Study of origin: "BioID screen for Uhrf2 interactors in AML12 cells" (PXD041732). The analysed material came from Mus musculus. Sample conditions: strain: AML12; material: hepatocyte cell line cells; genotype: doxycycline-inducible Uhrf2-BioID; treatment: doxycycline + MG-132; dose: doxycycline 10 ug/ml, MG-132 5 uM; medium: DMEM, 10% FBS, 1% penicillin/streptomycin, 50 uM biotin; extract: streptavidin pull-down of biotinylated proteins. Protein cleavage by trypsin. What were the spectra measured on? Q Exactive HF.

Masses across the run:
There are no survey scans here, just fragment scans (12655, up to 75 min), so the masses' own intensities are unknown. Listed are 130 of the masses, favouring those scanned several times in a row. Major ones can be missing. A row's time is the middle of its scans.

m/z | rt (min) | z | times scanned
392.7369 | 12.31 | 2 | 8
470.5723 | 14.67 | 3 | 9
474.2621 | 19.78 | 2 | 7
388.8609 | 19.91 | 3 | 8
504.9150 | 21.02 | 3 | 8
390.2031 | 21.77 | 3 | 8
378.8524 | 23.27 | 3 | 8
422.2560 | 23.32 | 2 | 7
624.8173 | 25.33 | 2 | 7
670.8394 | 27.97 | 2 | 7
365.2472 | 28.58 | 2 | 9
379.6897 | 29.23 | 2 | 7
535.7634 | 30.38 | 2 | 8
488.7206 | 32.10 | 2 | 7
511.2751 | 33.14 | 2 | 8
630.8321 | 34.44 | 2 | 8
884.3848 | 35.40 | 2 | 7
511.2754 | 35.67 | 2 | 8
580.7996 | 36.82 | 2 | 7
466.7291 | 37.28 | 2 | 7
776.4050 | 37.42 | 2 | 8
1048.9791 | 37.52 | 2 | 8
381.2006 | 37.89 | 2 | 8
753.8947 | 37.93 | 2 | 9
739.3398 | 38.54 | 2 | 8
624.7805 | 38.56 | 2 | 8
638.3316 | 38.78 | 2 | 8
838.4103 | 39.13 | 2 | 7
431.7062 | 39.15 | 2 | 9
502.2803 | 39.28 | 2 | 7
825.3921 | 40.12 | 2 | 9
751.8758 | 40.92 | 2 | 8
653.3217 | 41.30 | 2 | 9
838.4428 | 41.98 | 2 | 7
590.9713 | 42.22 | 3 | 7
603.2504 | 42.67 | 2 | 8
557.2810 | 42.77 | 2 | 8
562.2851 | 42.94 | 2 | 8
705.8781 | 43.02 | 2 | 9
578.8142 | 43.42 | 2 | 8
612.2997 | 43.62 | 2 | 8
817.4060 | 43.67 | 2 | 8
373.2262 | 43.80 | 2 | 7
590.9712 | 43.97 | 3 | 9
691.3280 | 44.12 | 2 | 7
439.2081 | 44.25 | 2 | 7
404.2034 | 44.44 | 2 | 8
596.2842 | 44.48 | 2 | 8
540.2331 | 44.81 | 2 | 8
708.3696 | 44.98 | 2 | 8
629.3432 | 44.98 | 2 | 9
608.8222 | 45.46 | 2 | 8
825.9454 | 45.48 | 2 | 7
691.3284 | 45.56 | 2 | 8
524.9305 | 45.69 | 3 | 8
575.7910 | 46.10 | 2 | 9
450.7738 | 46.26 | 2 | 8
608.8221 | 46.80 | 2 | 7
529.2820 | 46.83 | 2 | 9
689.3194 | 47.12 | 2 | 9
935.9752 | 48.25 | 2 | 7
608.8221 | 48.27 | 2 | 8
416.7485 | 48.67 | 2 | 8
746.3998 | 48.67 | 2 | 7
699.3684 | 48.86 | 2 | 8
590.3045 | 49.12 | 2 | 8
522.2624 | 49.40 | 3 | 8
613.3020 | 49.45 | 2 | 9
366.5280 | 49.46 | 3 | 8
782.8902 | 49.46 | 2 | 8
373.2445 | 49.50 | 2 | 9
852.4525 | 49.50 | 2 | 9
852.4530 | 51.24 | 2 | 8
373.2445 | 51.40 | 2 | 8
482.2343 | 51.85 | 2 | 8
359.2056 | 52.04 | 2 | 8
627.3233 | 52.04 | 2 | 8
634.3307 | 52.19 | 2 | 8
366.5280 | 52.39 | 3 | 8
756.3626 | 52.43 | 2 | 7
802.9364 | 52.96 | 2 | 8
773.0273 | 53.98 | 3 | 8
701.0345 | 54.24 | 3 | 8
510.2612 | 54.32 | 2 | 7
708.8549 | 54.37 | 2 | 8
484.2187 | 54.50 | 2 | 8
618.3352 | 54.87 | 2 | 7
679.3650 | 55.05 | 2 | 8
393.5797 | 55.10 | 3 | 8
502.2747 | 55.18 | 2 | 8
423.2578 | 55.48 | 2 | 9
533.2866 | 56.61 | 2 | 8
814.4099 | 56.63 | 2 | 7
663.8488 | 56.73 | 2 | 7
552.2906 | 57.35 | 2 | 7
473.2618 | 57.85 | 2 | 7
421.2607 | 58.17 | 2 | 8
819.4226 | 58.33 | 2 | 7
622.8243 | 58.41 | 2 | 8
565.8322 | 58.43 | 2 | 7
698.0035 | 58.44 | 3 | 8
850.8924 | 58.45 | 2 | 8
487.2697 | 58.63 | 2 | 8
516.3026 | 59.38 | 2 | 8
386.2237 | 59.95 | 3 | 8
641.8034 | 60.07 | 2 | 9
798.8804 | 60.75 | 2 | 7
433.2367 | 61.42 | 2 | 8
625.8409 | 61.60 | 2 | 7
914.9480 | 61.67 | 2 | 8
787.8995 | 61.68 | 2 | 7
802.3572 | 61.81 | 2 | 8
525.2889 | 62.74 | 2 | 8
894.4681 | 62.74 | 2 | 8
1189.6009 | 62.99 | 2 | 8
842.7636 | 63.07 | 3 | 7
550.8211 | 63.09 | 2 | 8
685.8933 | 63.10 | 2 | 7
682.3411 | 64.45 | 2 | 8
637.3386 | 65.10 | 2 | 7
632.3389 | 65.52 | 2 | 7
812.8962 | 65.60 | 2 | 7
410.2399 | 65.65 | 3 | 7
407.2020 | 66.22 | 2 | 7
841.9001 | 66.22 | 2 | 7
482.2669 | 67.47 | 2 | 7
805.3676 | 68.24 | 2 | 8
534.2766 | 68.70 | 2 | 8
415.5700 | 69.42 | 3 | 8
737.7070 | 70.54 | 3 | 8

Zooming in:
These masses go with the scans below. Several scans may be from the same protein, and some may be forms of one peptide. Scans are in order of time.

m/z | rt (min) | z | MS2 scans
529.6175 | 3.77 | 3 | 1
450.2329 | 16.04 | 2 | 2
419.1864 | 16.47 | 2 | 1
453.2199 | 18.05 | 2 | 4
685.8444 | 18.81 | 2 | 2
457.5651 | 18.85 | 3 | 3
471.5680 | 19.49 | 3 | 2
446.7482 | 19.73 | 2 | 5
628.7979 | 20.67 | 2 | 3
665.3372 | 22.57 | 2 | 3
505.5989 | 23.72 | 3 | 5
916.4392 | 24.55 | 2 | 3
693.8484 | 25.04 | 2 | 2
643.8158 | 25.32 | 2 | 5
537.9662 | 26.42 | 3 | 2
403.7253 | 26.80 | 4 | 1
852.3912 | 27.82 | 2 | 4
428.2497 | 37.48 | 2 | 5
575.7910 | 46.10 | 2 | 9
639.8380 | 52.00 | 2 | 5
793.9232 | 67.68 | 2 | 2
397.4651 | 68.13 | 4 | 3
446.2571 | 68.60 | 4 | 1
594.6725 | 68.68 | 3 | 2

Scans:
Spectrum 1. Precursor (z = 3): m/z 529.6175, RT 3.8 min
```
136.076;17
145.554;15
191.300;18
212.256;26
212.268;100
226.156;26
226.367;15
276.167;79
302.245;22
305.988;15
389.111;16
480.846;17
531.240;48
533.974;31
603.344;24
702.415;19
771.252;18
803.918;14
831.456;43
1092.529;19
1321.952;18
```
Assigned peaks: y2 at 276.167 | y5 at 603.344 | y6 at 702.415 | y7 at 831.456 | b5 at 531.240
Match: ASKEDPKEVLVDTR
P(correct): 0.90

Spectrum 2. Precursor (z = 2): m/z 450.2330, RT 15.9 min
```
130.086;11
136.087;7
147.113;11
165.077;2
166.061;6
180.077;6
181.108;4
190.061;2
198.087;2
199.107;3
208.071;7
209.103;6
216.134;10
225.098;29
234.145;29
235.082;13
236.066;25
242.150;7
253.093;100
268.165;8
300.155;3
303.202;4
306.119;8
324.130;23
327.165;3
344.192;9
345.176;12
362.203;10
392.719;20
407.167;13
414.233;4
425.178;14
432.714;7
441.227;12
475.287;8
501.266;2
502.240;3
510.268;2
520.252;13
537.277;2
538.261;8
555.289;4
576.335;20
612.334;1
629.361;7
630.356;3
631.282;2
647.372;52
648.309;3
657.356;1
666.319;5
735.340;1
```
Assigned peaks: y1 at 147.113 | y2 at 234.145 | y3 at 362.203 | y4 at 475.287 | y5 at 576.335 | y6 at 647.372 | y7^2 at 392.719 | b2 at 253.093 | b3 at 324.130 | b4 at 425.178 | b5 at 538.261 | b6 at 666.319 | y1-NH3 at 130.086 | y2-H2O at 216.134 | y3-H2O at 344.192 | y3-NH3 at 345.176 | y6-H2O at 629.361 | b2-H2O at 235.082 | b3-H2O at 306.119 | b4-H2O at 407.167 | b5-H2O at 520.252 | b6-H2O at 648.309 | b7-H2O at 735.340 | a2 at 225.098 | a5 at 510.268 | parent-H2O^2 at 441.227 | internal HA-CO at 181.108 | internal HA at 209.103 | internal LQ at 242.150 | internal ATLQ at 414.233
Match: DHATLQSK
P(correct): 0.99

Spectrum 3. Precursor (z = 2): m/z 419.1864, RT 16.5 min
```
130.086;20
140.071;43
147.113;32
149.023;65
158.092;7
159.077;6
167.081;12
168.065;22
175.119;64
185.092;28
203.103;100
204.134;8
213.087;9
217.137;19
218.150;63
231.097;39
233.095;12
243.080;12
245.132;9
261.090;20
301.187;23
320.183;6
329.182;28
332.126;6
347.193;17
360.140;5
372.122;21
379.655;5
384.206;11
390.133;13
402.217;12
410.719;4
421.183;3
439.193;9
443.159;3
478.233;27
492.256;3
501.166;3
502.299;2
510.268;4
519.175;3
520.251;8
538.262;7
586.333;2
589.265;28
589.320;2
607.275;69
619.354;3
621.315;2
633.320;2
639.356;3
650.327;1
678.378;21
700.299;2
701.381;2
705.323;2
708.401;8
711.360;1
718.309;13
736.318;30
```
Assigned peaks: y1 at 147.113 | y2 at 218.150 | y3 at 347.193 | y4 at 478.233 | y5 at 607.275 | y6 at 736.318 | b2 at 231.097 | b3 at 360.140 | y1-NH3 at 130.086 | y3-H2O at 329.182 | y5-H2O at 589.265 | y6-H2O at 718.309 | b2-H2O at 213.087 | a2 at 203.103 | internal EM-CO at 233.095 | internal EM-H2O at 243.080 | internal EM at 261.090 | internal MEA at 332.126 | internal EEM-H2O at 372.122 | internal EEM at 390.133 | internal EEME at 519.175
Match: TEEMEAK
P(correct): 0.99

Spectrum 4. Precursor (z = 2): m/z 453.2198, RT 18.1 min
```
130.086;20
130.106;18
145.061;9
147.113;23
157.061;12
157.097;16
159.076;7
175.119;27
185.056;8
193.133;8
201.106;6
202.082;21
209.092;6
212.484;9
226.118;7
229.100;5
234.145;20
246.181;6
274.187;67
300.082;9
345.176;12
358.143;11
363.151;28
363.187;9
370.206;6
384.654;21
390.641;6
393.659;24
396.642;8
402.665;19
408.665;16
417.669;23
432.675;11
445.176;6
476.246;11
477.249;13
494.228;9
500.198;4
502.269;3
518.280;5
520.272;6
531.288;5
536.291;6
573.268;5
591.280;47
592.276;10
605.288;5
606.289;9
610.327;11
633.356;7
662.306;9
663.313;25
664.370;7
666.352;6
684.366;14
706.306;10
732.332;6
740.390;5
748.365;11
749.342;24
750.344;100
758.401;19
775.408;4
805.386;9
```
Assigned peaks: y1 at 175.119 | y2 at 274.187 | y4 at 476.246 | y5 at 605.288 | y6 at 662.306 | y7 at 749.342 | b2 at 157.097 | b3-H2O at 226.118
Match: GVSGESDVR
P(correct): 0.99

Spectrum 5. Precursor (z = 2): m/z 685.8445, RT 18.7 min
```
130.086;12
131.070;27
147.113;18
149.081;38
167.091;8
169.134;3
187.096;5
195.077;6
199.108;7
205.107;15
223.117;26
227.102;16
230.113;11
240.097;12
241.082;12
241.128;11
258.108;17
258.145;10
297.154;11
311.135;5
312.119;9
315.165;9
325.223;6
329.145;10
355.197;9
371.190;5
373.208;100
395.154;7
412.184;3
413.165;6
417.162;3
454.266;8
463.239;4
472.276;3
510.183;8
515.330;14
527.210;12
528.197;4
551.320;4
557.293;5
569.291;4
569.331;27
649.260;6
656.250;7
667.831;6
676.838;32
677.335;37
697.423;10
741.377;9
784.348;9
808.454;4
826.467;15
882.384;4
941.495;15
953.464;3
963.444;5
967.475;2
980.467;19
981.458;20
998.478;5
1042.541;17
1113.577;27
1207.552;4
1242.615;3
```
Assigned peaks: y1 at 147.113 | y3 at 373.208 | y4 at 472.276 | y5 at 569.331 | y6 at 697.423 | y7 at 826.467 | y8 at 941.495 | y9 at 1042.541 | y10 at 1113.577 | y10^2 at 557.293 | y11 at 1242.615 | b2 at 258.108 | b3 at 329.145 | b9 at 998.478 | y1-NH3 at 130.086 | y2-H2O at 258.145 | y3-H2O at 355.197 | y4-H2O at 454.266 | y5-H2O at 551.320 | y7-H2O at 808.454 | b2-H2O at 240.097 | b2-NH3 at 241.082 | b3-H2O at 311.135 | b3-NH3 at 312.119 | b4-H2O at 412.184 | b4-NH3 at 413.165 | b5-H2O at 527.210 | b5-NH3 at 528.197 | b6-H2O at 656.250 | b7-H2O at 784.348 | b8-NH3 at 882.384 | b9-H2O at 980.467 | b9-NH3 at 981.458 | b11-NH3 at 1207.552 | a2 at 230.113 | parent-H2O^2 at 676.838 | parent-NH3^2 at 677.335 | internal PE-CO at 199.108 | internal PE at 227.102 | internal KPV at 325.223 | internal EATD at 417.162
Match: QEATDEKPVPEK
P(correct): 0.99

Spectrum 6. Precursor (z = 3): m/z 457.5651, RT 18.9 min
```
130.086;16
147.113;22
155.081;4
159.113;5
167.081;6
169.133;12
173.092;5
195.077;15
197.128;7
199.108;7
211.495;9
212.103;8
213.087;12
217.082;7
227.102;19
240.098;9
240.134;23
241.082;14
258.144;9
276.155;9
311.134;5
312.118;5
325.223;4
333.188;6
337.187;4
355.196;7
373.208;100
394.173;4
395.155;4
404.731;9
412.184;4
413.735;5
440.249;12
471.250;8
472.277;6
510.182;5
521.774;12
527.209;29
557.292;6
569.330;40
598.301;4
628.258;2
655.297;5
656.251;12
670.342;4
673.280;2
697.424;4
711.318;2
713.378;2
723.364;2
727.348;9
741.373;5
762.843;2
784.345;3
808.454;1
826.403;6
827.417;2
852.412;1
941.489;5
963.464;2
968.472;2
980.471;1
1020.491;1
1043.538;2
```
The same neutral mass as scan 5, in a different charge state and at about the same time. Shared peaks include that scan's y1, y3, y4, y5, y6, y8 and y10^2.
Assigned peaks: y1 at 147.113 | y2 at 276.155 | y3 at 373.208 | y4 at 472.277 | y5 at 569.330 | y6 at 697.424 | y7^2 at 413.735 | y8 at 941.489 | y8^2 at 471.250 | y9^2 at 521.774 | y10^2 at 557.292 | y1-NH3 at 130.086 | y2-H2O at 258.144 | y3-H2O at 355.196 | y7-H2O at 808.454 | y7-H2O^2 at 404.731 | b2-H2O at 240.098 | b2-NH3 at 241.082 | b3-H2O at 311.134 | b3-NH3 at 312.118 | b4-H2O at 412.184 | b5-H2O at 527.209 | b6-H2O at 656.251 | b7-H2O at 784.345 | b9-H2O at 980.471 | internal AT-H2O at 155.081 | internal PV-CO at 169.133 | internal AT at 173.092 | internal PV at 197.128 | internal PE-CO at 199.108 | internal TD at 217.082 | internal PE at 227.102 | internal KPV at 325.223
Match: QEATDEKPVPEK
P(correct): 0.99

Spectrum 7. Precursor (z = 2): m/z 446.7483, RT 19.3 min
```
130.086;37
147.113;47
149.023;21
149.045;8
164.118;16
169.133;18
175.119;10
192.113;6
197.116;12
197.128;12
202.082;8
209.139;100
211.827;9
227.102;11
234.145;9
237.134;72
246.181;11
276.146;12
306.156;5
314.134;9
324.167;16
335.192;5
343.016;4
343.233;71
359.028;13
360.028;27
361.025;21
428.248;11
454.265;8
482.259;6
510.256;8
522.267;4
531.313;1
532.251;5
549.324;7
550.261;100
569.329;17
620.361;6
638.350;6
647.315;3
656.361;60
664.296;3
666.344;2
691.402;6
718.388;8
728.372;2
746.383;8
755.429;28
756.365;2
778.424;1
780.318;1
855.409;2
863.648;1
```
Assigned peaks: y1 at 147.113 | y2 at 246.181 | y3 at 343.233 | y5 at 569.329 | y6 at 656.361 | y7 at 755.429 | b2 at 237.134 | b3 at 324.167 | b5 at 550.261 | b6 at 647.315 | b7 at 746.383 | y1-NH3 at 130.086 | y4-H2O at 454.265 | y6-H2O at 638.350 | b3-H2O at 306.156 | b5-H2O at 532.251 | b7-H2O at 728.372 | a2 at 209.139 | a5 at 522.267 | a7 at 718.388 | internal PV-CO at 169.133 | internal PV at 197.128 | internal PE at 227.102 | internal SPE at 314.134
Match: HVSPEPVK
P(correct): 0.99

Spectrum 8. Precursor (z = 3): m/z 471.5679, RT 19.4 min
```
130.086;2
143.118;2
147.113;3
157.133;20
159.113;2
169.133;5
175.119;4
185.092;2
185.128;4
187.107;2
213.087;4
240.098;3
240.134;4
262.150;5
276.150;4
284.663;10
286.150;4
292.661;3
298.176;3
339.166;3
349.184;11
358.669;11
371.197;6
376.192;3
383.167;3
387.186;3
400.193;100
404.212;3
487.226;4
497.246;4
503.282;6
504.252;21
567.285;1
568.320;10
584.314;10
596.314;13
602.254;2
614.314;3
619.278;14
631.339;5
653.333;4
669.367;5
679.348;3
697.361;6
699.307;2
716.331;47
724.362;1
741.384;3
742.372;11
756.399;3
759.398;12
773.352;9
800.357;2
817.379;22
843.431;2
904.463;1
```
Assigned peaks: y1 at 175.119 | y2 at 262.150 | y3 at 376.192 | y4 at 504.252 | y5 at 619.278 | y6 at 716.331 | y6^2 at 358.669 | y7 at 817.379 | b2 at 286.150 | b3 at 400.193 | b4 at 497.246 | b5 at 596.314 | b6 at 697.361 | b6^2 at 349.184 | y4-NH3 at 487.226 | y5-NH3 at 602.254 | y6-NH3 at 699.307 | y7-NH3 at 800.357 | b3-NH3 at 383.167 | b6-H2O at 679.348 | a5 at 568.320 | a6 at 669.367 | internal PD-CO at 185.092 | internal PD at 213.087 | internal PVT at 298.176
Match: RENPVTPDQNSR
P(correct): 0.99
Looks chimeric with: AIQQVQEK (2+, m/z 472.26): y1 at 147.113 | b2 at 185.128 | y3 at 404.212 | y4 at 503.282 | y5 at 631.339 | y6 at 759.398

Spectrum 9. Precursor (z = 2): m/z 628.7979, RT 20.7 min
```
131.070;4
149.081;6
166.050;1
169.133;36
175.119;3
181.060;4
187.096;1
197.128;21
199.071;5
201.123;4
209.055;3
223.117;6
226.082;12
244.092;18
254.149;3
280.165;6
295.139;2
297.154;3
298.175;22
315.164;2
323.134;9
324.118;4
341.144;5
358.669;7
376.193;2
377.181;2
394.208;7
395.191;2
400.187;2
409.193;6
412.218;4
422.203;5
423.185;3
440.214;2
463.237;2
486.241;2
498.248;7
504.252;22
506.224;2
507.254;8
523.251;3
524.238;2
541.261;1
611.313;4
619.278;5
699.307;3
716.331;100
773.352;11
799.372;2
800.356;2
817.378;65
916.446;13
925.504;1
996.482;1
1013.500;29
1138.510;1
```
Against scan 8, this peptide measures about 156.10 Da lighter. Shared peaks include that scan's y1, y3, y4, y5, y6, y6^2 and y7. Shifted by that mass: scan 8's b3 to 244.092 (b2 here), b4 to 341.144 (b3 here), b5 to 440.214 (b4 here), b6 to 541.261 (b5 here).
Assigned peaks: y1 at 175.119 | y3 at 376.193 | y4 at 504.252 | y5 at 619.278 | y6 at 716.331 | y6^2 at 358.669 | y7 at 817.378 | y7^2 at 409.193 | y8 at 916.446 | y9 at 1013.500 | y9^2 at 507.254 | b2 at 244.092 | b3 at 341.144 | b4 at 440.214 | b5 at 541.261 | y4-H2O at 486.241 | y6-NH3 at 699.307 | y7-H2O at 799.372 | y7-NH3 at 800.356 | y7-H2O^2 at 400.187 | y9-H2O^2 at 498.248 | b2-H2O at 226.082 | b3-H2O at 323.134 | b3-NH3 at 324.118 | b4-H2O at 422.203 | b4-NH3 at 423.185 | b5-H2O at 523.251 | b5-NH3 at 524.238 | a4 at 412.218 | internal PV-CO at 169.133 | internal PV at 197.128 | internal VT at 201.123 | internal PVT-H2O at 280.165 | internal PVT at 298.175
Match: ENPVTPDQNSR
P(correct): 0.99

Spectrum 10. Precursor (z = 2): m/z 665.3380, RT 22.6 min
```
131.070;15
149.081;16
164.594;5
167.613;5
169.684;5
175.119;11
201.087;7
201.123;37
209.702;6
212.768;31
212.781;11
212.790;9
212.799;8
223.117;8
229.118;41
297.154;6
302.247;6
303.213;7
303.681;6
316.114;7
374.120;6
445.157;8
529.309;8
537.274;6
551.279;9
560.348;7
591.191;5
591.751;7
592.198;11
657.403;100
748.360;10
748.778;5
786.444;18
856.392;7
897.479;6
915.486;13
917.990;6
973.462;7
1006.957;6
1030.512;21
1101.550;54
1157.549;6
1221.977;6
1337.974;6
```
Assigned peaks: y2 at 303.213 | y5 at 560.348 | y6 at 657.403 | y7 at 786.444 | y8 at 915.486 | y9 at 1030.512 | y10 at 1101.550 | y10^2 at 551.279 | b2 at 229.118 | y8-H2O at 897.479 | a2 at 201.123 | internal EA at 201.087 | internal EAD at 316.114 | internal DEE at 374.120 | internal EADE at 445.157
Match: VEADEEPSAVRK
P(correct): 0.99

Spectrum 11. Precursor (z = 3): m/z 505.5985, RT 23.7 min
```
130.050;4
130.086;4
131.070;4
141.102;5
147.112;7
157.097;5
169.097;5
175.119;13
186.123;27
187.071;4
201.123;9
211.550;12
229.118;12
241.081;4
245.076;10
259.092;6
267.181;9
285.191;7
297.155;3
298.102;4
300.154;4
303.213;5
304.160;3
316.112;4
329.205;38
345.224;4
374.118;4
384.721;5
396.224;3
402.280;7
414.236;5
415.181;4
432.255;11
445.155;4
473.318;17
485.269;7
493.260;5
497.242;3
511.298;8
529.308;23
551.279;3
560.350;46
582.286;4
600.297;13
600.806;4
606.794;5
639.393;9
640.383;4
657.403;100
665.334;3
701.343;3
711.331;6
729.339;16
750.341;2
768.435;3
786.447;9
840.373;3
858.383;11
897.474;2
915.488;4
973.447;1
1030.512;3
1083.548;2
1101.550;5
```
Relative to scan 10, this peptide measures about 185.11 Da heavier. The peaks in common include that scan's y2, y5, y6, y7, y8, y9, y10 and y10^2. Moved by the same mass: that scan's b2 to 414.236 (b4 here).
Assigned peaks: y1 at 147.112 | y2 at 303.213 | y3 at 402.280 | y4 at 473.318 | y5 at 560.350 | y6 at 657.403 | y6^2 at 329.205 | y7 at 786.447 | y8 at 915.488 | y9 at 1030.512 | y10 at 1101.550 | y10^2 at 551.279 | y12^2 at 665.334 | b2 at 186.123 | b3 at 285.191 | b4 at 414.236 | b5 at 485.269 | b6 at 600.297 | b7 at 729.339 | b8 at 858.383 | b12^2 at 606.794 | y1-NH3 at 130.086 | y6-H2O at 639.393 | y7-H2O at 768.435 | y7-H2O^2 at 384.721 | y8-H2O at 897.474 | y10-H2O at 1083.548 | b2-NH3 at 169.097 | b3-H2O at 267.181 | b4-H2O at 396.224 | b6-H2O at 582.286 | b7-H2O at 711.331 | b8-H2O at 840.373 | a7 at 701.343 | internal AD at 187.071 | internal VE-CO at 201.123 | internal VE at 229.118 | internal EE-H2O at 241.081 | internal DE at 245.076 | internal EE at 259.092 | internal EAD-H2O at 298.102 | internal VEA at 300.154 | internal EAD at 316.112 | internal DEE at 374.118 | internal VEAD at 415.181 | internal EADE at 445.155 | internal PSAVR at 511.298
Match: GKVEADEEPSAVRK
P(correct): 0.99

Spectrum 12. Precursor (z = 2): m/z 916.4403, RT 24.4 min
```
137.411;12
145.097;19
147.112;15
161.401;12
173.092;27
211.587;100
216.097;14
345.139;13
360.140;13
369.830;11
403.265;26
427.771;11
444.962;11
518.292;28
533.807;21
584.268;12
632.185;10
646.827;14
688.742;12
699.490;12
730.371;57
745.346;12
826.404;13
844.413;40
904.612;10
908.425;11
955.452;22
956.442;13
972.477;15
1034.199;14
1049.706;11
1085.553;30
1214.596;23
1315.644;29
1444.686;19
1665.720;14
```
Assigned peaks: y1 at 147.112 | y4 at 403.265 | y5 at 518.292 | y7 at 730.371 | y8 at 844.413 | y9 at 972.477 | y10 at 1085.553 | y11 at 1214.596 | y12 at 1315.644 | y13 at 1444.686 | b2 at 173.092 | y8-H2O at 826.404 | y9-NH3 at 955.452 | a2 at 145.097 | internal SQ at 216.097 | internal SQE at 345.139 | internal ETE at 360.140 | internal PDDGAK at 584.268
Match: TASQETELQNPDDGAKK
P(correct): 0.99

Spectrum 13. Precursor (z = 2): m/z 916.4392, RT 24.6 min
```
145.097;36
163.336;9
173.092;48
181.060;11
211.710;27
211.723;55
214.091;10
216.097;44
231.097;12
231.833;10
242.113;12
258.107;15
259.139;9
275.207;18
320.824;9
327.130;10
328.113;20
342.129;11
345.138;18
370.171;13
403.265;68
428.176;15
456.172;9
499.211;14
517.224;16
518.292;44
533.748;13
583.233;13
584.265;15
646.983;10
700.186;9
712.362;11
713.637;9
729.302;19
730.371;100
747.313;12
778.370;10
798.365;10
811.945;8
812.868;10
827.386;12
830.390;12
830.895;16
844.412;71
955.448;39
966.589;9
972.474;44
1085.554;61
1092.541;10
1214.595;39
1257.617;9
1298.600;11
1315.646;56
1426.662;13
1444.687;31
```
The same precursor as scan 12 and at about the same time. The peaks in common include scan 12's y5, y7, y8, y9, y10, y11, y12 and y13.
Assigned peaks: y2 at 275.207 | y4 at 403.265 | y5 at 518.292 | y7 at 730.371 | y8 at 844.412 | y9 at 972.474 | y10 at 1085.554 | y11 at 1214.595 | y12 at 1315.646 | y13 at 1444.687 | y15^2 at 830.390 | b2 at 173.092 | b5 at 517.224 | b7 at 747.313 | y7-H2O at 712.362 | y8-NH3 at 827.386 | y9-NH3 at 955.448 | y14-NH3^2 at 778.370 | b3-H2O at 242.113 | b4-H2O at 370.171 | b5-H2O at 499.211 | b7-H2O at 729.302 | a2 at 145.097 | internal SQ at 216.097 | internal ET at 231.097 | internal QE at 258.107 | internal NPD at 327.130 | internal PDD at 328.113 | internal SQE at 345.138 | internal PDDGA at 456.172 | internal PDDGAK at 584.265 | y15^2 isotope at 830.895
Match: TASQETELQNPDDGAKK
P(correct): 0.99

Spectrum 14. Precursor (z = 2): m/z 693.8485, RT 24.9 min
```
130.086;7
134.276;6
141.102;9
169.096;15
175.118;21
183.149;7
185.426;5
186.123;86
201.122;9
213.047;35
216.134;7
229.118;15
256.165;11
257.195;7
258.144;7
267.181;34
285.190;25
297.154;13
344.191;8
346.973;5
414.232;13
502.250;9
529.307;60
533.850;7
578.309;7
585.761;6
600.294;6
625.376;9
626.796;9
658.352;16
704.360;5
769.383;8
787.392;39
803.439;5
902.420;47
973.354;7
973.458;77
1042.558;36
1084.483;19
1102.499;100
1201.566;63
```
Relative to scan 11, the neutral mass is about 128.09 Da lighter. The peaks in common include scan 11's b2, b3, b4 and b6. Moved by the same mass: scan 11's y2 to 175.118 (y1 here), y6 to 529.307 (y5 here), y7 to 658.352 (y6 here), y8 to 787.392 (y7 here), y9 to 902.420 (y8 here).
Assigned peaks: y1 at 175.118 | y5 at 529.307 | y6 at 658.352 | y7 at 787.392 | y8 at 902.420 | y9 at 973.458 | y10 at 1102.499 | y11 at 1201.566 | b2 at 186.123 | b3 at 285.190 | b4 at 414.232 | b6 at 600.294 | y7-H2O at 769.383 | y10-H2O at 1084.483 | b2-NH3 at 169.096 | b3-H2O at 267.181 | a3 at 257.195 | internal VE-CO at 201.122 | internal VE at 229.118 | internal SAV at 258.144
Match: GKVEADEEPSAVR
P(correct): 0.99

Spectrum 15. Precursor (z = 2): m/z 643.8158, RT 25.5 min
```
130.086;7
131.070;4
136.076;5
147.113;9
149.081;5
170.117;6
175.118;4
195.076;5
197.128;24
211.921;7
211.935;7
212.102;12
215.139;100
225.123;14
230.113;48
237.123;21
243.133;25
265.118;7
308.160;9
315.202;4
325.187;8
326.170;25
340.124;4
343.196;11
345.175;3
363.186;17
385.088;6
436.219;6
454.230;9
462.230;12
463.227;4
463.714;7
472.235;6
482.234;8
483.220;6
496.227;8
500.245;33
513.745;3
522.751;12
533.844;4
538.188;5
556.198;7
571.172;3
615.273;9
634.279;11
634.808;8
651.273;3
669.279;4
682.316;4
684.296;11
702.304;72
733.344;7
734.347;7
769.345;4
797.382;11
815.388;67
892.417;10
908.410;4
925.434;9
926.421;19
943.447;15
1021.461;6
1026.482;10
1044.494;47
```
Assigned peaks: y1 at 147.113 | y3 at 363.186 | y4 at 500.245 | y5 at 615.273 | y6 at 702.304 | y7 at 815.388 | y8 at 943.447 | y9 at 1044.494 | y9^2 at 522.751 | b2 at 243.133 | b4 at 472.235 | y1-NH3 at 130.086 | y3-H2O at 345.175 | y4-H2O at 482.234 | y4-NH3 at 483.220 | y6-H2O at 684.296 | y7-H2O at 797.382 | y8-H2O at 925.434 | y8-NH3 at 926.421 | y8-NH3^2 at 463.714 | y9-H2O at 1026.482 | y9-H2O^2 at 513.745 | b2-H2O at 225.123 | b3-H2O at 326.170 | b4-H2O at 454.230 | a2 at 215.139 | parent-H2O^2 at 634.808 | internal TQ-H2O at 212.102 | internal TQ at 230.113 | internal ITQ-H2O at 325.187 | internal SDH at 340.124 | internal ITQ at 343.196
Match: EITQISDHSEK
P(correct): 0.99

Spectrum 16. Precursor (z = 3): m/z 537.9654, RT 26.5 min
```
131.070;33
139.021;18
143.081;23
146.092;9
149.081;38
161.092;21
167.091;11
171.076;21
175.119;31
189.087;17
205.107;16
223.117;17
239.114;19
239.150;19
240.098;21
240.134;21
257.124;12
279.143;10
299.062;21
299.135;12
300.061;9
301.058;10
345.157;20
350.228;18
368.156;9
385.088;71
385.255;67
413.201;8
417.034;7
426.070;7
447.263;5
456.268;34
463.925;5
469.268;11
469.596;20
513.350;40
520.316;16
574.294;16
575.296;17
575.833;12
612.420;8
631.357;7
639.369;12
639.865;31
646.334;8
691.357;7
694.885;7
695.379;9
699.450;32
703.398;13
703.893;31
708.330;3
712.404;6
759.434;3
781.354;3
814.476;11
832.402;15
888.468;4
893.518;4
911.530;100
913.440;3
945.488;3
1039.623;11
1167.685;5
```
Assigned peaks: y1 at 175.119 | y3 at 385.255 | y4 at 513.350 | y5 at 612.420 | y6 at 699.450 | y6^2 at 350.228 | y7 at 814.476 | y8 at 911.530 | y8^2 at 456.268 | y9 at 1039.623 | y9^2 at 520.316 | y10 at 1167.685 | y12^2 at 712.404 | b2 at 189.087 | b8 at 913.440 | y8-H2O at 893.518 | y8-H2O^2 at 447.263 | y10-NH3^2 at 575.833 | y11-H2O^2 at 639.369 | y11-NH3^2 at 639.865 | y12-H2O^2 at 703.398 | y12-NH3^2 at 703.893 | b2-H2O at 171.076 | b3-H2O at 299.135 | a2 at 161.092 | internal QQ at 257.124
Match: STQQQKPDSVKPLR
P(correct): 0.99

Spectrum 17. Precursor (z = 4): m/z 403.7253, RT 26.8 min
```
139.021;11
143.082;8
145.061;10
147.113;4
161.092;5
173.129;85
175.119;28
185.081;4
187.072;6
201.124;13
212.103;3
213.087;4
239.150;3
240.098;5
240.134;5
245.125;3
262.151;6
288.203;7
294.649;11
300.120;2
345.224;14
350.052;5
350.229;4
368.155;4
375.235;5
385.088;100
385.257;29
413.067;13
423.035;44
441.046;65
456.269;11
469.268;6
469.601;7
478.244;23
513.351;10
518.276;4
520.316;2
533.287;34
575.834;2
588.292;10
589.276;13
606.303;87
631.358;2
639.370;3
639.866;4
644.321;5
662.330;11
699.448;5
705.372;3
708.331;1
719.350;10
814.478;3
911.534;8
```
Same neutral mass as scan 16, in a different charge state and at about the same time. The peaks in common include scan 16's y3, y4, y6, y6^2, y7, y8, y8^2 and y9^2.
Assigned peaks: y1 at 175.119 | y2 at 288.203 | y3 at 385.257 | y4 at 513.351 | y6 at 699.448 | y6^2 at 350.229 | y7 at 814.478 | y8 at 911.534 | y8^2 at 456.269 | y9^2 at 520.316 | y10-NH3^2 at 575.834 | y11-H2O^2 at 639.370 | y11-NH3^2 at 639.866 | b3-NH3 at 300.120 | a2 at 161.092
Match: STQQQKPDSVKPLR
P(correct): 0.99
Looks chimeric with: SGEGMGIR (2+, m/z 403.69): b2 at 145.061 | y3 at 345.224 | y5 at 533.287 | y6 at 662.330 | y7 at 719.350

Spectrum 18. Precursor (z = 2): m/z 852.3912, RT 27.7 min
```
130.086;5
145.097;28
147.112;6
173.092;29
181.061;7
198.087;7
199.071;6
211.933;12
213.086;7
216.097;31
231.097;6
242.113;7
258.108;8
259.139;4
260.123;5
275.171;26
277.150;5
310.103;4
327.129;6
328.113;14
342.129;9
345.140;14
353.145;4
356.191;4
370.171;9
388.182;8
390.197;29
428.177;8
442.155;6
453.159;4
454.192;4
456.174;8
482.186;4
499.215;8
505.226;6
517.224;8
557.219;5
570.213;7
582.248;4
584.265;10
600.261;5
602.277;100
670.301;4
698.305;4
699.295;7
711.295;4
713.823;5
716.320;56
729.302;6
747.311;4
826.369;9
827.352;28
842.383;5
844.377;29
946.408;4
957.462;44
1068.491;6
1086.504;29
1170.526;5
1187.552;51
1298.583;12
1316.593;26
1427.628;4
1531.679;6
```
Against scan 13, the neutral mass is about 128.10 Da lighter. Recurring here: that scan's b2, b5 and b7. Shifted by that mass: that scan's y2 to 147.112 (y1 here), y4 to 275.171 (y3 here), y5 to 390.197 (y4 here), y7 to 602.277 (y6 here), y8 to 716.320 (y7 here).
Assigned peaks: y1 at 147.112 | y3 at 275.171 | y4 at 390.197 | y5 at 505.226 | y6 at 602.277 | y7 at 716.320 | y8 at 844.377 | y9 at 957.462 | y10 at 1086.504 | y11 at 1187.552 | y12 at 1316.593 | y14 at 1531.679 | b2 at 173.092 | b3 at 260.123 | b4 at 388.182 | b5 at 517.224 | b7 at 747.311 | y1-NH3 at 130.086 | y6-H2O at 584.265 | y7-H2O at 698.305 | y7-NH3 at 699.295 | y8-H2O at 826.369 | y8-NH3 at 827.352 | y10-H2O at 1068.491 | y11-NH3 at 1170.526 | y12-H2O at 1298.583 | y13-NH3 at 1427.628 | y13-H2O^2 at 713.823 | b3-H2O at 242.113 | b4-H2O at 370.171 | b5-H2O at 499.215 | b6-H2O at 600.261 | b7-H2O at 729.302 | b8-H2O at 842.383 | a2 at 145.097 | internal SQ-H2O at 198.087 | internal PD at 213.086 | internal SQ at 216.097 | internal ET at 231.097 | internal QE at 258.108 | internal NPD at 327.129 | internal PDD at 328.113 | internal SQE at 345.140 | internal LQN at 356.191 | internal NPDD at 442.155 | internal PDDGA at 456.174
Match: TASQETELQNPDDGAK
P(correct): 0.99

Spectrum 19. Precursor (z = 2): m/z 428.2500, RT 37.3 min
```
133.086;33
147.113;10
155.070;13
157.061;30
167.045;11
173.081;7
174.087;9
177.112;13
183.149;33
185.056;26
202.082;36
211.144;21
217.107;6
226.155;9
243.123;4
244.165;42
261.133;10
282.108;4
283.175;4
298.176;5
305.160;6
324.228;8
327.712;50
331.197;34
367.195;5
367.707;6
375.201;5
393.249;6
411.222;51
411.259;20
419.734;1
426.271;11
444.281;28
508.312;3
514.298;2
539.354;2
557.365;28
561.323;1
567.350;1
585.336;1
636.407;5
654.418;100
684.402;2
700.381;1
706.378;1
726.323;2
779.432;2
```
Assigned peaks: y1 at 147.113 | y2 at 244.165 | y3 at 331.197 | y4 at 444.281 | y5 at 557.365 | y6 at 654.418 | y6^2 at 327.712 | b2 at 202.082 | y2-H2O at 226.155 | y4-H2O at 426.271 | y5-H2O at 539.354 | y6-H2O at 636.407 | b2-NH3 at 185.056 | b3-NH3 at 282.108 | a2 at 174.087 | parent-NH3^2 at 419.734 | internal PL-CO at 183.149 | internal PL at 211.144 | internal LSP at 298.176 | internal PLL at 324.228 | internal PLLS at 411.259 | internal PLLSP at 508.312
Match: SNPLLSPK
P(correct): 0.99

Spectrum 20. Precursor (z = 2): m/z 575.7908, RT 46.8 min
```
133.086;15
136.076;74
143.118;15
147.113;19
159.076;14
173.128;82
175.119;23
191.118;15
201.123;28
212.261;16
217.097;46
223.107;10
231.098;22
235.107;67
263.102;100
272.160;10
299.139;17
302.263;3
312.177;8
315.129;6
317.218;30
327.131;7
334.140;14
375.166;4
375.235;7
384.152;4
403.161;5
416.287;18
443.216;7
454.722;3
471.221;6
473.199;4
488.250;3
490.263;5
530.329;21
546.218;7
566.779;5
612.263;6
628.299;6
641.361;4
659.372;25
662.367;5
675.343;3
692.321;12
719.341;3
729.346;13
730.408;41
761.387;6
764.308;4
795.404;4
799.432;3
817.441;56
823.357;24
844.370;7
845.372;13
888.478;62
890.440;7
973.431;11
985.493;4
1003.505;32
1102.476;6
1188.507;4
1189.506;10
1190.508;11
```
Assigned peaks: y1 at 147.113 | y3 at 317.218 | y4 at 416.287 | y5 at 530.329 | y6 at 659.372 | y7 at 730.408 | y8 at 817.441 | y9 at 888.478 | y10 at 1003.505 | b2 at 263.102 | b3 at 334.140 | y6-H2O at 641.361 | y8-H2O at 799.432 | y10-H2O at 985.493 | b4-H2O at 403.161 | a2 at 235.107 | parent-H2O^2 at 566.779 | internal AS at 159.076 | internal AEN at 315.129
Match: FDASAENVGIK
P(correct): 0.99
Looks chimeric with: TVAVYSEQDTGQMHR (3+, m/z 574.60): y1 at 175.119 | b2 at 201.123 | b3 at 272.160 | y2 at 312.177 | y3 at 443.216 | y5 at 628.299 | y6 at 729.346 | y7 at 844.370 | y10 at 1188.507

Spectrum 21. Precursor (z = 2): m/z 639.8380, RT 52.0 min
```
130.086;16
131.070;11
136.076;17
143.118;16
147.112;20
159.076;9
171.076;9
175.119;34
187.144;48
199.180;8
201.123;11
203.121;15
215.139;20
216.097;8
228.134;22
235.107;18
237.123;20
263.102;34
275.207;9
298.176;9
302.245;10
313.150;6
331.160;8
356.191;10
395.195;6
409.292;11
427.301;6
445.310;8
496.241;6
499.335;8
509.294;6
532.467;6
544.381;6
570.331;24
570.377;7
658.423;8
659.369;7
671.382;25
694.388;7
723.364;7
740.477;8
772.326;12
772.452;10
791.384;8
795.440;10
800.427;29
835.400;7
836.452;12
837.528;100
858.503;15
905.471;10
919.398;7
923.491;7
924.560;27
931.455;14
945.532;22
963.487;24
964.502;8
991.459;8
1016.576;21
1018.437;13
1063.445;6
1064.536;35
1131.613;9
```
Against scan 20, the neutral mass is about 128.09 Da heavier. The peaks in common include scan 20's b2 and y1. Moved by the same mass: scan 20's y3 to 445.310 (y4 here), y4 to 544.381 (y5 here), y5 to 658.423 (y6 here), y7 to 858.503 (y8 here), y8 to 945.532 (y9 here).
Assigned peaks: y1 at 147.112 | y2 at 275.207 | y4 at 445.310 | y5 at 544.381 | y6 at 658.423 | y8 at 858.503 | y9 at 945.532 | y10 at 1016.576 | b2 at 263.102 | y1-NH3 at 130.086 | y4-H2O at 427.301 | a2 at 235.107
Match: FDASAENVGIKK
P(correct): 0.99
Looks chimeric with: LNQSPGLAPVKR (2+, m/z 640.38): y1 at 175.119 | b2 at 228.134 | b3 at 356.191 | y4 at 499.335 | y7 at 740.477 | y8 at 837.528 | y9 at 924.560

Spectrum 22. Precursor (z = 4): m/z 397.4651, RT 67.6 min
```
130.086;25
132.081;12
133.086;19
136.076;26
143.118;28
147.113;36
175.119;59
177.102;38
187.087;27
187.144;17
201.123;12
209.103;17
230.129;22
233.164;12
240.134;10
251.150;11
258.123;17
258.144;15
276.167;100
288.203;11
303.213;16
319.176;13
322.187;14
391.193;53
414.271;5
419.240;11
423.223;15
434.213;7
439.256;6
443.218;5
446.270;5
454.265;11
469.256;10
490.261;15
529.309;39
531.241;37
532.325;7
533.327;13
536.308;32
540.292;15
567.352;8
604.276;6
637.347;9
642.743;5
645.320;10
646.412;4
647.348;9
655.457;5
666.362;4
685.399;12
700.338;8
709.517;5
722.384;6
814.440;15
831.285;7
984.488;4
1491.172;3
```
Assigned peaks: y1 at 175.119 | y2 at 276.167 | y3 at 391.193 | y4 at 490.261 | b5 at 531.241 | b8^2 at 443.218 | b8-H2O^2 at 434.213 | b10-H2O^2 at 540.292 | internal PKEV at 454.265 | internal PKEVL at 567.352
Match: ASKEDPKEVLVDTR
P(correct): 0.99

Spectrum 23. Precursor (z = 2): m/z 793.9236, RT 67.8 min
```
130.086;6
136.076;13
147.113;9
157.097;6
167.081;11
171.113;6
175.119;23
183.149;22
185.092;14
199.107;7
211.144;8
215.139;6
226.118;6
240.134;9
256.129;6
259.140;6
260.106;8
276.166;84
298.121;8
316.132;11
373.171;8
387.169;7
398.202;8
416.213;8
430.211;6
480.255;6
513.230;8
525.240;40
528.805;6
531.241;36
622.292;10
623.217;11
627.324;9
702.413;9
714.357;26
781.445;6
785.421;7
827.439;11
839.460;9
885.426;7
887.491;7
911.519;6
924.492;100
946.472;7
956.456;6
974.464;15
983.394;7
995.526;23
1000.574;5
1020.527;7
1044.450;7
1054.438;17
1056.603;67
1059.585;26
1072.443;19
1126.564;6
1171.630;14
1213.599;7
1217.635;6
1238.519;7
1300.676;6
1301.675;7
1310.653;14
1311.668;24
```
Same neutral mass as scan 22, in a different charge state and at about the same time. Shared peaks include that scan's b5, y1 and y2.
Assigned peaks: y1 at 175.119 | y2 at 276.166 | y6 at 702.413 | y9 at 1056.603 | y9^2 at 528.805 | y10 at 1171.630 | y11 at 1300.676 | b4 at 416.213 | b5 at 531.241 | b8 at 885.426 | b12 at 1311.668 | y2-NH3 at 259.140 | b4-H2O at 398.202 | b5-H2O at 513.230 | internal KED at 373.171 | y11 isotope at 1301.675
Match: ASKEDPKEVLVDTR
P(correct): 0.90

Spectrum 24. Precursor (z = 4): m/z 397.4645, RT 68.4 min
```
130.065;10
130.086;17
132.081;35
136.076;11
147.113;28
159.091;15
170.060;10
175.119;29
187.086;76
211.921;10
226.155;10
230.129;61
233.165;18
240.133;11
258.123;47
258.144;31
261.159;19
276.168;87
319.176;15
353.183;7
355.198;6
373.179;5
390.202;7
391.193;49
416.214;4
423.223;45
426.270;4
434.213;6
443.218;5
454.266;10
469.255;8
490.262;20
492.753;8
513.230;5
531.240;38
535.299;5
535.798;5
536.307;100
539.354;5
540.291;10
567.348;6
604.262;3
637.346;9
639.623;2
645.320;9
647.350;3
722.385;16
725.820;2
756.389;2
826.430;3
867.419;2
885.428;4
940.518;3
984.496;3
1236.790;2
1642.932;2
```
Same precursor as scan 22. Shared peaks include scan 22's b5, b8^2, y1, y2, y3 and y4.
Assigned peaks: y1 at 175.119 | y2 at 276.168 | y3 at 391.193 | y4 at 490.262 | b4 at 416.214 | b5 at 531.240 | b7 at 756.389 | b8 at 885.428 | b8^2 at 443.218 | b9 at 984.496 | b9^2 at 492.753 | y3-H2O at 373.179 | b5-H2O at 513.230 | b8-H2O at 867.419 | b8-H2O^2 at 434.213 | b10-H2O^2 at 540.291 | internal PKE at 355.198 | internal PKEV at 454.266 | internal PKEVL at 567.348
Match: ASKEDPKEVLVDTR
P(correct): 0.99

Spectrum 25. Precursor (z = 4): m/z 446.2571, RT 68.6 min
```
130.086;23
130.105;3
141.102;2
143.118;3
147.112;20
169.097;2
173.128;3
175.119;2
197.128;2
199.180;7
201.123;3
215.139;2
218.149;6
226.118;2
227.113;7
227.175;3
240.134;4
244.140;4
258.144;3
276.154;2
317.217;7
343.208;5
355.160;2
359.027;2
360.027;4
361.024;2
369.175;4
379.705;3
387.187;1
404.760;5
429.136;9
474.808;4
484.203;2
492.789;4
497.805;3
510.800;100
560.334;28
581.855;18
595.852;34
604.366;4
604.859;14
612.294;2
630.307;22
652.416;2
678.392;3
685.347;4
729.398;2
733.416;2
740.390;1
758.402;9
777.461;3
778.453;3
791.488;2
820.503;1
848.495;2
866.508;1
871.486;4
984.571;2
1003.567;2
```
Assigned peaks: y1 at 147.112 | y2 at 276.154 | y5 at 630.307 | y6 at 758.402 | y6^2 at 379.705 | y7 at 871.486 | y8 at 984.571 | y8^2 at 492.789 | y13^2 at 733.416 | b7 at 685.347 | y1-NH3 at 130.086 | y2-H2O at 258.144 | y3-H2O at 387.187 | y5-H2O at 612.294 | y6-H2O at 740.390 | internal PAA at 240.134 | internal PQE at 355.160 | internal PAAE at 369.175 | internal PQEE at 484.203
Match: TSKPAAEILIKPQEEK
P(correct): 0.99

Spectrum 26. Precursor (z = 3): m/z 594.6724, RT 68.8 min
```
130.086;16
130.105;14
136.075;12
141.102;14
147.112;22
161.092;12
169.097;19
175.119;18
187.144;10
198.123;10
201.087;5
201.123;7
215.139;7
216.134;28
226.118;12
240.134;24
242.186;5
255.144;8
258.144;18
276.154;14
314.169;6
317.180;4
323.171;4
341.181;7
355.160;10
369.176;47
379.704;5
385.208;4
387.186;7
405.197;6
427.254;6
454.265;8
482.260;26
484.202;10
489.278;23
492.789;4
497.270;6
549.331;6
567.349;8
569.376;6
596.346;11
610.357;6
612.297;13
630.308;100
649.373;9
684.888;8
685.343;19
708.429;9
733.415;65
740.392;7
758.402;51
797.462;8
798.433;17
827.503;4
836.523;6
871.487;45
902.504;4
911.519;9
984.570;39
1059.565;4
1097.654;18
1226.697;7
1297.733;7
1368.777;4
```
Same neutral mass as scan 25, at another charge and at about the same time. Recurring here: that scan's y2, y5, y6, y6^2, y7, y8, y8^2 and y13^2.
Assigned peaks: y1 at 147.112 | y2 at 276.154 | y3 at 405.197 | y5 at 630.308 | y6 at 758.402 | y6^2 at 379.704 | y7 at 871.487 | y8 at 984.570 | y8^2 at 492.789 | y9 at 1097.654 | y9^2 at 549.331 | y10 at 1226.697 | y11 at 1297.733 | y11^2 at 649.373 | y12 at 1368.777 | y12^2 at 684.888 | y13^2 at 733.415 | y13^3 at 489.278 | y14^2 at 797.462 | b3 at 317.180 | b7 at 685.343 | b8 at 798.433 | b9 at 911.519 | y1-NH3 at 130.086 | y2-H2O at 258.144 | y3-H2O at 387.186 | y5-H2O at 612.297 | y6-H2O at 740.392 | a2 at 161.092 | internal PA-CO at 141.102 | internal PA at 169.097 | internal PQ-CO at 198.123 | internal AE at 201.087 | internal SK at 216.134 | internal PQ at 226.118 | internal PAA at 240.134 | internal IK at 242.186 | internal AEI at 314.169 | internal PQE at 355.160 | internal PAAE at 369.176 | internal AAEI at 385.208 | internal AEIL at 427.254 | internal PAAEI at 482.260 | internal PQEE at 484.202
Match: TSKPAAEILIKPQEEK
P(correct): 0.99

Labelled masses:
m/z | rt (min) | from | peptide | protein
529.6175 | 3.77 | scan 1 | ASKEDPKEVLVDTR | Mki67
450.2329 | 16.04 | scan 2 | DHATLQSK | Mki67
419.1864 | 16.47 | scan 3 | TEEMEAK | Mki67
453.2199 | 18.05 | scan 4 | GVSGESDVR | Mki67
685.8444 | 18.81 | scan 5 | QEATDEKPVPEK | Mki67
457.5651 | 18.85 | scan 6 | QEATDEKPVPEK | Mki67
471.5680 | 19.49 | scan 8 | RENPVTPDQNSR | Mki67
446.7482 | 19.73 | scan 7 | HVSPEPVK | Mki67
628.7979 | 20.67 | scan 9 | ENPVTPDQNSR | Mki67
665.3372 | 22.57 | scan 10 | VEADEEPSAVRK | Mki67
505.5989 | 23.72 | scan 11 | GKVEADEEPSAVRK | Mki67
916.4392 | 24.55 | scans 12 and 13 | TASQETELQNPDDGAKK | Mki67
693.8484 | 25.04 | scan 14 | GKVEADEEPSAVR | Mki67
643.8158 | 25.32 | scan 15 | EITQISDHSEK | Mki67
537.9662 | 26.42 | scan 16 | STQQQKPDSVKPLR | Mki67
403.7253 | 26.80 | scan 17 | STQQQKPDSVKPLR | Mki67
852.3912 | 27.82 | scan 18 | TASQETELQNPDDGAK | Mki67
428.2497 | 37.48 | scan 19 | SNPLLSPK | Mki67
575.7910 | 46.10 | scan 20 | FDASAENVGIK | Mki67
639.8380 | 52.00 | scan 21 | FDASAENVGIKK | Mki67
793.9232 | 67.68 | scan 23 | ASKEDPKEVLVDTR | Mki67
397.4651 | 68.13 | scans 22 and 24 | ASKEDPKEVLVDTR | Mki67
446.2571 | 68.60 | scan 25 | TSKPAAEILIKPQEEK | Mki67
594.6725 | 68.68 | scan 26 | TSKPAAEILIKPQEEK | Mki67

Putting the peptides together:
- Scans 1, 2, 3, 4, 5, 6, 7, 8, 9, 10, 11, 12, 13, 14, 15, 16, 17, 18, 19, 20, 21, 22, 23, 24, 25 and 26: 19 peptides of Proliferation marker protein Ki-67 (Mki67, E9PVX6). These scans cover residues 2789-2802, 2866-2876, 2886-2899, 2907-2936, 2958-2969, 2978-2985, 3009-3027, 3041-3052, 3059-3075 and 3107-3131 of its 3177 residues.